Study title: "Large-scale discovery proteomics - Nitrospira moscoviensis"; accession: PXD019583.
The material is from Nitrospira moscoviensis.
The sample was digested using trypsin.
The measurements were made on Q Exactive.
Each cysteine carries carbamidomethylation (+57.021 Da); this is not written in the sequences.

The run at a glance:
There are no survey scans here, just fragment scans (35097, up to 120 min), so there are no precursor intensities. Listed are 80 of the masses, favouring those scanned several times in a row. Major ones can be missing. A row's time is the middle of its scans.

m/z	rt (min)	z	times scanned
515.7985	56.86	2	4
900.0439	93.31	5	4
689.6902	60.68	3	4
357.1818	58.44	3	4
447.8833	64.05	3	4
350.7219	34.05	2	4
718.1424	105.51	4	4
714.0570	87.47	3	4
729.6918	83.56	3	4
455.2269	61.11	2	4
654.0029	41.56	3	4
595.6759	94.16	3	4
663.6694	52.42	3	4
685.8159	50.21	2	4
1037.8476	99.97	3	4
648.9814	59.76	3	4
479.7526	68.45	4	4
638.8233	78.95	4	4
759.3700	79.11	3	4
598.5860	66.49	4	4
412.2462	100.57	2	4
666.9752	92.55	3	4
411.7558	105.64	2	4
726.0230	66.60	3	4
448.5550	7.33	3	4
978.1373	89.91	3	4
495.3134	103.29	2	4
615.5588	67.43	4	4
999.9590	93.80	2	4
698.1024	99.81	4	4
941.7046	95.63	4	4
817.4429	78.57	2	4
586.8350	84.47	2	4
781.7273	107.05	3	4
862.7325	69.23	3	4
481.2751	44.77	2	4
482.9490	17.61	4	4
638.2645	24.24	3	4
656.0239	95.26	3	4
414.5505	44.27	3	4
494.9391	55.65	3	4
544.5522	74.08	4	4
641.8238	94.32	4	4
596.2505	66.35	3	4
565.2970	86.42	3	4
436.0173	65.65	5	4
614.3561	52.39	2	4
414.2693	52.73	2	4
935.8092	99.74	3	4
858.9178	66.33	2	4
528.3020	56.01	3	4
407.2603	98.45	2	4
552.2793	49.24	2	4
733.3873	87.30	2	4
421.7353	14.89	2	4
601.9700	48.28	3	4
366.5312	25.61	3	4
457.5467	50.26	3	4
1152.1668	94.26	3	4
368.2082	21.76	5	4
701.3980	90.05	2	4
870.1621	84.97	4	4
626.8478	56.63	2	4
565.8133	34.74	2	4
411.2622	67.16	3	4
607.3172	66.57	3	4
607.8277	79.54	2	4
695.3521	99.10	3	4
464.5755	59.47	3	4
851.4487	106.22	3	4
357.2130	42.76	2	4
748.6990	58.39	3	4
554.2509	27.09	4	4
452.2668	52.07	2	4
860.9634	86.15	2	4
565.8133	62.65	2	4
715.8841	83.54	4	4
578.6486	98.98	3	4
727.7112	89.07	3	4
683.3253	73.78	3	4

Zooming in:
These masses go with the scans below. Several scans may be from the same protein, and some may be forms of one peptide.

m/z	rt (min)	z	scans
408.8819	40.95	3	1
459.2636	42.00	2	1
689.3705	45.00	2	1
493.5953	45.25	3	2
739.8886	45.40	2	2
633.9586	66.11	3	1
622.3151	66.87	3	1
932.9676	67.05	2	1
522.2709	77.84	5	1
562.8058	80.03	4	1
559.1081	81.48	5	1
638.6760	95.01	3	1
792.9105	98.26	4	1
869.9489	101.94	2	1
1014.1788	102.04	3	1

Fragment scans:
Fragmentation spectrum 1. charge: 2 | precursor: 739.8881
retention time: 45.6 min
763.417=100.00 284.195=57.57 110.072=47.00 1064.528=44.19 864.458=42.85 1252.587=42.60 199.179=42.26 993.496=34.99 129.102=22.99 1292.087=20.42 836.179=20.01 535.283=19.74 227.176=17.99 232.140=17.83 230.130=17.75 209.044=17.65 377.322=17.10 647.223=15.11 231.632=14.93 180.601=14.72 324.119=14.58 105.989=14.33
Plausible peptides:
- LIGMAETPPSLHGR [0.99]
From: CHASE3 domain-containing protein (NITMOv2_4532, A0A0K2GJ01)
Fragment matches:
110.072: imm H
199.179: a2
227.176: b2
232.140: y2
284.195: b3
763.417: y7
864.458: y8
993.496: y9
1064.528: y10
1252.587: y12

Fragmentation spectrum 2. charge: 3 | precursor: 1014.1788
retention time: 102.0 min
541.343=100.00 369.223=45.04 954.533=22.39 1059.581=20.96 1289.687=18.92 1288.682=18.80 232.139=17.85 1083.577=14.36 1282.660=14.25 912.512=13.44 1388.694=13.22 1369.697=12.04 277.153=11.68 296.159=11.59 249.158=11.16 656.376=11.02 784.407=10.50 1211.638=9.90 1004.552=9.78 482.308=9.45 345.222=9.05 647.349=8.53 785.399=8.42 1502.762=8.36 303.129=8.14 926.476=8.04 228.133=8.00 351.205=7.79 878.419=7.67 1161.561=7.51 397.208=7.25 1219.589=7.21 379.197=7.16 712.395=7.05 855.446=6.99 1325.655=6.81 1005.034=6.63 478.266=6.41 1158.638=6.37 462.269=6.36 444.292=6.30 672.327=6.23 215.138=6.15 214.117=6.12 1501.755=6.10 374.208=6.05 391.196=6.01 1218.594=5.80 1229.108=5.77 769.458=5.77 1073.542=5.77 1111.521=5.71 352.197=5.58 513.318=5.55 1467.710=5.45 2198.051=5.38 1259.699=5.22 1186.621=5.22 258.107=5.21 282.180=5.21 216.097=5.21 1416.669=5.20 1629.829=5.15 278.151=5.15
Plausible peptides:
- SNTPALDEFGRDLTQLAQEGQLDPVIGR [0.99]
From: Negative regulator of genetic competence ClpC/MecB (clpC, A0A0K2GD33)
Fragment matches:
232.139: y2
282.180: internal PAL
303.129: b3
345.222: y3
397.208: internal PALD
444.292: y4
541.343: y5
656.376: y6
769.458: y7
954.533: y9
1005.034: y18^2
1083.577: y10
1211.638: y11
1229.108: y22^2
1282.660: y12
1369.697: y25^2
1416.669: b13
Probably mixed in: IYVGGLPYSTTEQQLSDLFAAHGSVASAR, 3+, precursor 1013.51. Ions: b2 277.153, y7 647.349, y8 784.407, y10 926.476, y11 1073.542, y12 1186.621, y14 1388.694, y16 1629.829

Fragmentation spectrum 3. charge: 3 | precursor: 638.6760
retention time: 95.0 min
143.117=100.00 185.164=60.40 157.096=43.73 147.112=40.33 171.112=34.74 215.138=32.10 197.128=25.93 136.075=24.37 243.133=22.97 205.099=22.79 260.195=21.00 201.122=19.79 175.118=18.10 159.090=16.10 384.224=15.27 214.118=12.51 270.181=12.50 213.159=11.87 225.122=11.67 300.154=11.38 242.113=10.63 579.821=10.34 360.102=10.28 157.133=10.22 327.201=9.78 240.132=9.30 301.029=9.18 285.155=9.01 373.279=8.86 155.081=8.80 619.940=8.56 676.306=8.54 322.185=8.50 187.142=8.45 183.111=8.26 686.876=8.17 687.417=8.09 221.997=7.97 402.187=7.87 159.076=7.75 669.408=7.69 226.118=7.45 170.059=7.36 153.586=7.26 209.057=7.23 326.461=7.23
Plausible peptides:
- GIEIEVDDEVKQWLIK [0.99]
From: Negative regulator of genetic competence ClpC/MecB (clpC, A0A0K2GD33)
Fragment matches:
143.117: a2
147.112: y1
159.090: imm W
171.112: b2
187.142: y3^2
260.195: y2
300.154: b3
360.102: internal DDE
373.279: y3
686.876: y11^2
687.417: y5

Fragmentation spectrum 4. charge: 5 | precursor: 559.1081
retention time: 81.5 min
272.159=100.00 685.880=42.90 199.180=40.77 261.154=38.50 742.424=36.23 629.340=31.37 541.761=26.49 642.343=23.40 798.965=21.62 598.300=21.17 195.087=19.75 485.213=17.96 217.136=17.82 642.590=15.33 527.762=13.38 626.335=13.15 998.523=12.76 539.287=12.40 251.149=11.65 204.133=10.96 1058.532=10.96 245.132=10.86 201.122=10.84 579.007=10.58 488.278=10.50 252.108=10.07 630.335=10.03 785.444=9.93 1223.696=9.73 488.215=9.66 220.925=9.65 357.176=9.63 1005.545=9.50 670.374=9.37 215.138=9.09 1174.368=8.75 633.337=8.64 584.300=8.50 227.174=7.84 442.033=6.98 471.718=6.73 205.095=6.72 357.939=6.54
Plausible peptides:
- LLGHNHIGSEHLLLGLLREEEGIGGK [0.90]
From: Negative regulator of genetic competence ClpC/MecB (clpC, A0A0K2GD33)
Fragment matches:
199.180: a2
204.133: y2
227.174: b2
261.154: y3
357.176: internal EGIG
598.300: b11^2
629.340: y12^2
685.880: y13^2
742.424: y14^2
785.444: b7
798.965: y15^2
1058.532: b10

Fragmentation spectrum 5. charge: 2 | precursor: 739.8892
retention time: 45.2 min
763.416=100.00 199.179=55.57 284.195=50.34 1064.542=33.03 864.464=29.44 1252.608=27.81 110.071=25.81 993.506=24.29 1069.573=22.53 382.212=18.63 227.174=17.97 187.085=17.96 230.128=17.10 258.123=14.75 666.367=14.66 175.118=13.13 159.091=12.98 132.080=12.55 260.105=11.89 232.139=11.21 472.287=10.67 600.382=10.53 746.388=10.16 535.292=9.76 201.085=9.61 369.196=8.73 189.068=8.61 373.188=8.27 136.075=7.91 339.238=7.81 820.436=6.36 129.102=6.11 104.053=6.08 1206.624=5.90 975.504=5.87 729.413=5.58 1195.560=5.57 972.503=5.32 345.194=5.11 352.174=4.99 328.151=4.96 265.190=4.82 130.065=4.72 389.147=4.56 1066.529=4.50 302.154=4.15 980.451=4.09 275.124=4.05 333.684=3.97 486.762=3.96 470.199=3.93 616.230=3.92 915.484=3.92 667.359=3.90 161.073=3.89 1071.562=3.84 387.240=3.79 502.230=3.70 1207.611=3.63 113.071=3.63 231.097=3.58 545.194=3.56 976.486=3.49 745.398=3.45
Same precursor as scan 1 and at about the same time. Recurring here: scan 1's b2, b3, y2, y7, y8, y9, y10 and y12.
Plausible peptides:
- LIGMAETPPSLHGR [0.99]
From: CHASE3 domain-containing protein (NITMOv2_4532, A0A0K2GJ01)
Fragment matches:
104.053: imm M
110.071: imm H
161.073: internal GM-28
175.118: y1
189.068: internal GM
199.179: a2
201.085: internal AE
227.174: b2
231.097: internal ET
232.139: y2
260.105: internal GMA
284.195: b3
302.154: internal IGM
328.151: internal ETP
352.174: y3-17
369.196: y3
373.188: internal IGMA
382.212: y7^2
389.147: internal GMAE
666.367: y6
746.388: y7-17
763.416: y7
864.464: y8
975.504: y9-18
976.486: y9-17
993.506: y9
1064.542: y10
1252.608: y12
Probably mixed in: AWYDEHAHHPGWEKPSLR, 3+, precursor 739.35. Ions: b2 258.123, y4 472.287, y5 600.382, y9 1069.573, y10 1206.624

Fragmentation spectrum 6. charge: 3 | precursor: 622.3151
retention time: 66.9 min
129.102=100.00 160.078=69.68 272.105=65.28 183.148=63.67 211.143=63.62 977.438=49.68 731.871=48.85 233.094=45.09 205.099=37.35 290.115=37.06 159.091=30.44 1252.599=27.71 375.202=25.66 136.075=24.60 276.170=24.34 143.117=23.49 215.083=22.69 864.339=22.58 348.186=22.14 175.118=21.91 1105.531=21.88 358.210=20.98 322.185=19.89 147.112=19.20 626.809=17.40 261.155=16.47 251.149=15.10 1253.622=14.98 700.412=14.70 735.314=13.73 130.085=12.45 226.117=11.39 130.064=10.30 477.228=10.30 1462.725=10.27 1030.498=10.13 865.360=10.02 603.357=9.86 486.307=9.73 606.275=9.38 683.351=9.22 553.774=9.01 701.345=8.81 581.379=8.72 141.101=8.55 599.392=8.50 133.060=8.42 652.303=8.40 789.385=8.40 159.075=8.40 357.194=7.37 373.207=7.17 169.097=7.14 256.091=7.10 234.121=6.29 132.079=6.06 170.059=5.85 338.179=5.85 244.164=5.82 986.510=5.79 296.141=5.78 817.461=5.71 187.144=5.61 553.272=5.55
Plausible peptides:
- MTGIPLFKLEEEESNK [0.99]
From: Negative regulator of genetic competence ClpC/MecB (clpC, A0A0K2GD33)
Fragment matches:
129.102: y1-18
130.085: y1-17
147.112: y1
205.099: a2
215.083: b2-18
233.094: b2
261.155: y2
272.105: b3-18
290.115: b3
348.186: y3
358.210: internal PLF
477.228: y4
486.307: internal PLFK
553.272: y9^2
599.392: internal PLFKL
606.275: y5
626.809: y10^2
683.351: y11^2
731.871: y12^2
735.314: y6
977.438: y8
1105.531: y9
1252.599: y10
1462.725: y12

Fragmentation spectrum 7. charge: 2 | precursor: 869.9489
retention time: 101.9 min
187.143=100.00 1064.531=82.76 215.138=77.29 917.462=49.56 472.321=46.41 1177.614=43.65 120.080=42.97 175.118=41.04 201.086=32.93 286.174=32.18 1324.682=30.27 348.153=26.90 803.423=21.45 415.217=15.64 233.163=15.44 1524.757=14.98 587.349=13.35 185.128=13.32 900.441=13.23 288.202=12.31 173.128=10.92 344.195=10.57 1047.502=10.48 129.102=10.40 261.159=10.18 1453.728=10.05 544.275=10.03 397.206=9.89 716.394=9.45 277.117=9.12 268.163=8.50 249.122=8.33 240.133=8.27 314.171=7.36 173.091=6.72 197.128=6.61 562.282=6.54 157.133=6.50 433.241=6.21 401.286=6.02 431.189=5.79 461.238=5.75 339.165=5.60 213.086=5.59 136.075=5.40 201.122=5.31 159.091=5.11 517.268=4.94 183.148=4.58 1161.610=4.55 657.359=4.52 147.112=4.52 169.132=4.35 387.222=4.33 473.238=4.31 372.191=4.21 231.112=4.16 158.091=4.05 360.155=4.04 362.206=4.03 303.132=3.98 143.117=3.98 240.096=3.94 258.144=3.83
Plausible peptides:
- TLAEFLFNSEDALIR [0.99]
From: Negative regulator of genetic competence ClpC/MecB (clpC, A0A0K2GD33)
Fragment matches:
120.080: imm F
157.133: internal LA-28
158.091: y1-17
173.091: internal AE-28
175.118: y1
185.128: internal LA
187.143: a2
197.128: b2-18
201.086: internal AE
215.138: b2
233.163: internal FL-28
249.122: internal EF-28
261.159: internal FL
268.163: b3-18
277.117: internal EF
286.174: b3
288.202: y2
314.171: internal LAE
348.153: internal AEF
387.222: a4
397.206: b4-18
401.286: y3
415.217: b4
461.238: internal LAEF
472.321: y4
544.275: b5-18
562.282: b5
587.349: y5
657.359: b6-18
716.394: y6
803.423: y7
900.441: y8-17
917.462: y8
1047.502: y9-17
1064.531: y9
1177.614: y10
1324.682: y11
1453.728: y12
1524.757: y13

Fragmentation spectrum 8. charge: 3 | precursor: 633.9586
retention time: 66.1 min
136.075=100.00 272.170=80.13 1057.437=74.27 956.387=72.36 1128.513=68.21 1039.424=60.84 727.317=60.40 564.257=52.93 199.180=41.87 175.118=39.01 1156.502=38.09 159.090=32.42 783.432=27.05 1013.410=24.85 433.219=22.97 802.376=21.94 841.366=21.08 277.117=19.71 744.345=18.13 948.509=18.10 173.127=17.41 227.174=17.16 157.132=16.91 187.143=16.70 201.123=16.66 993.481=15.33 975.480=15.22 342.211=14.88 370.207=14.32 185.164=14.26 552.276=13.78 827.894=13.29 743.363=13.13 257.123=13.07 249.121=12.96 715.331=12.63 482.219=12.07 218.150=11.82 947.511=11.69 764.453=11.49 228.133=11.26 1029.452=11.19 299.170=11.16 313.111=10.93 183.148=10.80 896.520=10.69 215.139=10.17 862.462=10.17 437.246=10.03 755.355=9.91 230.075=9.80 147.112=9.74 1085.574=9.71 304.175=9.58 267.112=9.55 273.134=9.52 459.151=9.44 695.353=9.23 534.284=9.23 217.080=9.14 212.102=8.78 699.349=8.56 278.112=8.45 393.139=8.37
Plausible peptides:
- AAAHMWTTDLSYDYVR [0.90]
From: Arginine biosynthesis bifunctional protein ArgJ (argJ, A0A0K2GBD1)
Fragment matches:
136.075: imm Y
159.090: imm W
175.118: y1
437.246: y3
482.219: b5
552.276: y4
715.331: y5
802.376: y6

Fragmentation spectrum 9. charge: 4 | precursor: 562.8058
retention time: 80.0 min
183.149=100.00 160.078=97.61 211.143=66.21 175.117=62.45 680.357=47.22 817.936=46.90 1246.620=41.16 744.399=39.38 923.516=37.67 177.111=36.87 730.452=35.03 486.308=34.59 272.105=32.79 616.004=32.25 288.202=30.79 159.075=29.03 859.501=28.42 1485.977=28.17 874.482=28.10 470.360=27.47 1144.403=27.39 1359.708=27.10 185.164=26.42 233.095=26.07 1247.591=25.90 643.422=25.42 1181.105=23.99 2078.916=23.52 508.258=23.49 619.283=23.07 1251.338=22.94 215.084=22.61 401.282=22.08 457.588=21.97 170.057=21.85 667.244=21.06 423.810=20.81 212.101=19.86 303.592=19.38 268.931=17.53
Plausible peptides:
- MTGIPLFKLEEEESNKLLR as its M+1 isotope [0.99]
From: Negative regulator of genetic competence ClpC/MecB (clpC, A0A0K2GD33)
Fragment matches:
175.117: y1
215.084: b2-18
233.095: b2
272.105: b3-18
288.202: y2
401.282: y3
486.308: internal PLFK
643.422: y5
680.357: y11^2
730.452: y6
744.399: y12^2
817.936: y13^2
859.501: y7
874.482: y14^2
1246.620: y10
1359.708: y11

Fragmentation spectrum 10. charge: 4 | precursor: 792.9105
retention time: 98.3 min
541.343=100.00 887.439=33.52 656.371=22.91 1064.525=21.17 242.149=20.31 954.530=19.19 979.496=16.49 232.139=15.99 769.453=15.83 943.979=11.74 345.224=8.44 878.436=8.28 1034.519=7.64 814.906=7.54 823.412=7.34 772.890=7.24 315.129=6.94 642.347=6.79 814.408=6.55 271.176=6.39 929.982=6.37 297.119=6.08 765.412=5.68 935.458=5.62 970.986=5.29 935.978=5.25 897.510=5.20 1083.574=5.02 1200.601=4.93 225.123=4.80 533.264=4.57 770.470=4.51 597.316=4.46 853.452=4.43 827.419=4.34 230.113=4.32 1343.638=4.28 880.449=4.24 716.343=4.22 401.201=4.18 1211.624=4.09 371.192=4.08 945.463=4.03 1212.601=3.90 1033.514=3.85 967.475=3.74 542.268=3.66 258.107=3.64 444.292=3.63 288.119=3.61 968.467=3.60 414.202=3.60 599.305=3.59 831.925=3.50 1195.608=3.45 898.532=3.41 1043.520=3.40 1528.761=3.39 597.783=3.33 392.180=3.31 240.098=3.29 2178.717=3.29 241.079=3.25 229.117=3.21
Compared with scan 2, this peptide measures about 128.10 Da heavier. Shared peaks include that scan's y3, y4, y5, y6, y7, y9, y10 and y11.
Plausible peptides:
- KSNTPALDEFGRDLTQLAQEGQLDPVIGR [0.99]
From: Negative regulator of genetic competence ClpC/MecB (clpC, A0A0K2GD33)
Fragment matches:
229.117: internal LD
230.113: internal TQ
232.139: y2
240.098: internal QE-18
242.149: internal QL
258.107: internal QE
271.176: y5^2
297.119: internal QEG-18
315.129: internal QEG
345.224: y3
414.202: b4-17
444.292: y4
541.343: y5
597.316: y11-18^2
599.305: b6
656.371: y6
716.343: b13^2
769.453: y7
772.890: b14^2
814.408: b15-18^2
814.906: b15-17^2
823.412: b15^2
827.419: b8
878.436: b16-18^2
887.439: b16^2
897.510: y8
935.458: b17-17^2
943.979: b17^2
954.530: y9
970.986: b18-17^2
979.496: b18^2
1034.519: b19-18^2
1043.520: b19^2
1083.574: y10
1200.601: b22^2
1211.624: y11

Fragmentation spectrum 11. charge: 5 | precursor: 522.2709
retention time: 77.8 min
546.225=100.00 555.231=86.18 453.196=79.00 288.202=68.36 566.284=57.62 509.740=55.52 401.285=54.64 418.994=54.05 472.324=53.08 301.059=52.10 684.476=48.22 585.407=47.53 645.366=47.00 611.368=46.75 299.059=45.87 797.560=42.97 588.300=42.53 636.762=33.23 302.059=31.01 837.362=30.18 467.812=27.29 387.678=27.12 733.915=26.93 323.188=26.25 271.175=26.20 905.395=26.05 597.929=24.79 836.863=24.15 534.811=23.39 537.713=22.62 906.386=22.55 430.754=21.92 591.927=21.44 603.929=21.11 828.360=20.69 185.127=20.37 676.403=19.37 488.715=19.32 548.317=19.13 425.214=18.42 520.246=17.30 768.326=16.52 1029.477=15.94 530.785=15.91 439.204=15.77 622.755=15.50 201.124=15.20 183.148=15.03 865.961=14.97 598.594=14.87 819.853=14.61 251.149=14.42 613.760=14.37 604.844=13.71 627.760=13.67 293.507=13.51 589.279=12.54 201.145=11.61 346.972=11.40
Plausible peptides:
- EEAERHQNDYLGTEHLVLAILR as its M+1 isotope [0.90]
From: Negative regulator of genetic competence ClpC/MecB (clpC, A0A0K2GD33)
Fragment matches:
185.127: internal LA
201.145: y3^2
251.149: internal HL
271.175: y2-17
288.202: y2
401.285: y3
467.812: y8^2
472.324: y4
488.715: b8-18^2
546.225: b9-18^2
555.231: b9^2
585.407: y5
603.929: b15^3
611.368: y11^2
627.760: b10-18^2
636.762: b10^2
684.476: y6
797.560: y7
836.863: b14^2
837.362: b14^2 iso1
905.395: b15^2

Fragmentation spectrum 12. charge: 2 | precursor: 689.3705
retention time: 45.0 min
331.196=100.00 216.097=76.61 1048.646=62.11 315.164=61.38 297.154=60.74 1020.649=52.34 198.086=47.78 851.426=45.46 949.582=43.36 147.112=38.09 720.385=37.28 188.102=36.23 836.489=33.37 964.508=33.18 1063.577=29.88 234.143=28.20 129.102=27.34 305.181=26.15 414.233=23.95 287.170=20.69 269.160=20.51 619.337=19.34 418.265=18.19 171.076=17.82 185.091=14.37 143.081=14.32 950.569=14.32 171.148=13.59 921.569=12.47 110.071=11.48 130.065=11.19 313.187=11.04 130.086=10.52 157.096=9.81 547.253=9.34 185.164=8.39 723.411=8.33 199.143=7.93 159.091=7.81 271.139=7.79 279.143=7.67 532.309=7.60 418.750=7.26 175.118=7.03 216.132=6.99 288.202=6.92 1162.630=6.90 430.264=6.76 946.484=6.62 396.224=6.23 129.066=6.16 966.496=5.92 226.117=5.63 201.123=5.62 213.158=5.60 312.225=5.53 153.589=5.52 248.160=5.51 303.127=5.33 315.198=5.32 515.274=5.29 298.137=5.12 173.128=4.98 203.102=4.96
Plausible peptides:
- NTVVIMTSNIGTK [0.99]
From: Negative regulator of genetic competence ClpC/MecB (clpC, A0A0K2GD33)
Fragment matches:
129.102: y1-18
130.086: y1-17
147.112: y1
171.148: internal VV-28
173.128: internal TV-28
185.164: internal VI-28
188.102: a2
198.086: b2-18
199.143: internal VV
201.123: internal TV
213.158: internal VI
216.097: b2
248.160: y2
287.170: a3
297.154: b3-18
298.137: b3-17
303.127: internal TSN
305.181: y3
312.225: internal VVI
315.164: b3
396.224: b4-18
414.233: b4
418.265: y4
532.309: y5
619.337: y6
720.385: y7
851.426: y8
964.508: y9
1063.577: y10
Probably mixed in: AGVIRPEIIVPSK, 2+, precursor 689.92. Ions: b2 129.066, y2 234.143, y3 331.196, y4 430.264, b7 723.411, b9 949.582, b10 1048.646

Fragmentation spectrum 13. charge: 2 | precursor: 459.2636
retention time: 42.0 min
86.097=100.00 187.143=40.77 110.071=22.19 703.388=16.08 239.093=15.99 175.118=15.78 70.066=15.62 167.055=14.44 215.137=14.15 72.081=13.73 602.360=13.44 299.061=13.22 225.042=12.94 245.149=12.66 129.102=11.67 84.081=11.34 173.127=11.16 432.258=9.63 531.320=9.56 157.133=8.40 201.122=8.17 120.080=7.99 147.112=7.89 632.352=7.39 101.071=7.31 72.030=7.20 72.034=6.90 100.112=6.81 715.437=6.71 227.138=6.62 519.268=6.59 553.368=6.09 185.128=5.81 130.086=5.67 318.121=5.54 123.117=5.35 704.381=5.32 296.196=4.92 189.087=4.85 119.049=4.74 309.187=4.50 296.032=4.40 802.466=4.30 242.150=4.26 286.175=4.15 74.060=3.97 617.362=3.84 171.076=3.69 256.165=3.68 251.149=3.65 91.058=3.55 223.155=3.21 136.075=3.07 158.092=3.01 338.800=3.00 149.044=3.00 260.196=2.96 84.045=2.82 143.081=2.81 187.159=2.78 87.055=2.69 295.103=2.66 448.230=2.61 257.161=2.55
Plausible peptides:
- TLALAICR [0.99]
From: Arginine biosynthesis bifunctional protein ArgJ (argJ, A0A0K2GBD1)
Fragment matches:
74.060: a1
86.097: imm L/I
158.092: y1-17
175.118: y1
187.143: a2
215.137: b2
256.165: internal ALA
286.175: b3
318.121: y2-17
448.230: y3
519.268: y4
632.352: y5
703.388: y6

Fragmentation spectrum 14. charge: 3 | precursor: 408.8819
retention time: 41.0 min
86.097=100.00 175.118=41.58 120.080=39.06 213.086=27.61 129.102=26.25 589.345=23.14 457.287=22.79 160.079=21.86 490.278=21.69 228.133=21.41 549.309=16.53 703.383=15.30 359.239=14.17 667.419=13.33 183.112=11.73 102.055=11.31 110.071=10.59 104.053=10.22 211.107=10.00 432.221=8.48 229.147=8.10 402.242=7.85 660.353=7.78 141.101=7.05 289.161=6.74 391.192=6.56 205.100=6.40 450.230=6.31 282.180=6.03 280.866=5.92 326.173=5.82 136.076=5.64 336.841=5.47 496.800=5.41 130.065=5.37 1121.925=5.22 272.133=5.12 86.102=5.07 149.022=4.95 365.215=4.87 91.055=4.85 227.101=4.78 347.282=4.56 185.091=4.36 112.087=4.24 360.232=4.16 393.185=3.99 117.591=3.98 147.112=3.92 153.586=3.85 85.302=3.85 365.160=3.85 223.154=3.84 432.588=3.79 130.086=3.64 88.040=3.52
Plausible peptides:
- KSFSPEFLNR [0.99]
From: Negative regulator of genetic competence ClpC/MecB (clpC, A0A0K2GD33)
Fragment matches:
86.097: imm L/I
102.055: imm E
112.087: imm R-17
120.080: imm F
175.118: y1
272.133: y2-17
289.161: y2
402.242: y3
432.221: b4-18
450.230: b4
549.309: y4
Probably mixed in: LNVMAIR, 2+, precursor 408.74. Ions: b2 228.133, y3 359.239, y4 490.278, y5 589.345, y6 703.383

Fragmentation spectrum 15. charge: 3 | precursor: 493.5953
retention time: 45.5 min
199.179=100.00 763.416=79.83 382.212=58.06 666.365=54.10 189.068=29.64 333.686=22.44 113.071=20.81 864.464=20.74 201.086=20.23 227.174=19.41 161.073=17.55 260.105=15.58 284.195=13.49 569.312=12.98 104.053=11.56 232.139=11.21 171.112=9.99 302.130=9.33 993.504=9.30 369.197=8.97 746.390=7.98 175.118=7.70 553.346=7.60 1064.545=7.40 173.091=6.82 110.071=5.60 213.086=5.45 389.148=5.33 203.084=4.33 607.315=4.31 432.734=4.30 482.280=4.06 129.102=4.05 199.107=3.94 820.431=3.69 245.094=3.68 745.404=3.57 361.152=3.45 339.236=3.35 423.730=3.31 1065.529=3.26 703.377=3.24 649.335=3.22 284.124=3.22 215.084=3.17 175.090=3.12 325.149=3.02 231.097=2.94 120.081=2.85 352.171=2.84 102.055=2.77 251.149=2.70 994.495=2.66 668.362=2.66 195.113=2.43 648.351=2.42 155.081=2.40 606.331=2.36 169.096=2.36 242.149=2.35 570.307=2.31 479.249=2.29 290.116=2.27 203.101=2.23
Same neutral mass as scan 5, at another charge and at about the same time. The peaks in common include scan 5's y2, y3, y6, y7, y7^2, y8, y9 and y10.
Plausible peptides:
- LIGMAETPPSLHGR [0.99]
From: CHASE3 domain-containing protein (NITMOv2_4532, A0A0K2GJ01)
Fragment matches:
102.055: imm E
104.053: imm M
110.071: imm H
161.073: internal GM-28
171.112: internal IG
173.091: internal AE-28
175.090: internal MA-28
175.118: y1
189.068: internal GM
195.113: internal PP
199.107: internal TP
199.179: a2
201.086: internal AE
203.084: internal MA
203.101: internal ET-28
213.086: internal ET-18
227.174: b2
231.097: internal ET
232.139: y2
251.149: internal LH
260.105: internal GMA
284.195: b3
333.686: y6^2
352.171: y3-17
369.197: y3
382.212: y7^2
389.148: internal GMAE
423.730: y8-18^2
432.734: y8^2
482.280: y4
569.312: y5
648.351: y6-18
649.335: y6-17
666.365: y6
745.404: y7-18
746.390: y7-17
763.416: y7
864.464: y8
993.504: y9
1064.545: y10

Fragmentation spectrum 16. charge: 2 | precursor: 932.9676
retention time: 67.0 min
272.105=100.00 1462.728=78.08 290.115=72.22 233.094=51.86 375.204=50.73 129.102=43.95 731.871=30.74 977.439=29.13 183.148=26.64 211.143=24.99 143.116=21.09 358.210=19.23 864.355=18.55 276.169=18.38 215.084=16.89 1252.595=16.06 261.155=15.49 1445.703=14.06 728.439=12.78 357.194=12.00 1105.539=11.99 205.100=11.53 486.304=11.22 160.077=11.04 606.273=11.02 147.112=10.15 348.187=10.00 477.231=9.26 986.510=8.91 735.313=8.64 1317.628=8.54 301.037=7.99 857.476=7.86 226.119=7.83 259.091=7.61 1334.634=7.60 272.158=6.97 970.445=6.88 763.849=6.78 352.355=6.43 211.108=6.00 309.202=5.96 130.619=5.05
The same neutral mass as scan 6, in a different charge state and at about the same time. The peaks in common include scan 6's y4, y5, y6, y8, y9, y10, y12 and y12^2.
Plausible peptides:
- MTGIPLFKLEEEESNK [0.99]
From: Negative regulator of genetic competence ClpC/MecB (clpC, A0A0K2GD33)
Fragment matches:
129.102: y1-18
147.112: y1
183.148: internal IP-28
205.100: a2
211.143: internal IP
215.084: b2-18
233.094: b2
259.091: internal EE
261.155: y2
272.105: b3-18
272.158: internal TGI
276.169: internal FK
290.115: b3
348.187: y3
358.210: internal PLF
477.231: y4
486.304: internal PLFK
606.273: y5
731.871: y12^2
735.313: y6
864.355: y7
977.439: y8
1105.539: y9
1252.595: y10
1445.703: y12-17
1462.728: y12

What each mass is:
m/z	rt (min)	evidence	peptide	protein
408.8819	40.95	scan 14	KSFSPEFLNR	clpC
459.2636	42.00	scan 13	TLALAICR	argJ
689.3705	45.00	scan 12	NTVVIMTSNIGTK	clpC
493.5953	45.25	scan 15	LIGMAETPPSLHGR	CHASE3 domain-containing protein (A0A0K2GJ01)
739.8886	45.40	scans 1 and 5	LIGMAETPPSLHGR	CHASE3 domain-containing protein (A0A0K2GJ01)
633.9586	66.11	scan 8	AAAHMWTTDLSYDYVR	argJ
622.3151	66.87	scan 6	MTGIPLFKLEEEESNK	clpC
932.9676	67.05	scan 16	MTGIPLFKLEEEESNK	clpC
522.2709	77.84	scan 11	EEAERHQNDYLGTEHLVLAILR as its M+1 isotope	clpC
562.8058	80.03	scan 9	MTGIPLFKLEEEESNKLLR as its M+1 isotope	clpC
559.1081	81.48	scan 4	LLGHNHIGSEHLLLGLLREEEGIGGK	clpC
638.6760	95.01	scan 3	GIEIEVDDEVKQWLIK	clpC
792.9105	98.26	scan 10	KSNTPALDEFGRDLTQLAQEGQLDPVIGR	clpC
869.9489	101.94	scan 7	TLAEFLFNSEDALIR	clpC
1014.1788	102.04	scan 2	SNTPALDEFGRDLTQLAQEGQLDPVIGR	clpC

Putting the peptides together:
- Scans 2, 3, 4, 6, 7, 9, 10, 11, 12, 14 and 16: 10 peptides of Negative regulator of genetic competence ClpC/MecB (clpC, A0A0K2GD33). These scans cover residues 18-39, 98-123, 154-182, 480-498, 554-568, 648-660, 691-700 and 734-749 of its 808 residues.
- Scans 8 and 13: 2 peptides of Arginine biosynthesis bifunctional protein ArgJ (argJ, A0A0K2GBD1). These scans cover residues 263-270 and 379-394 of its 401 residues.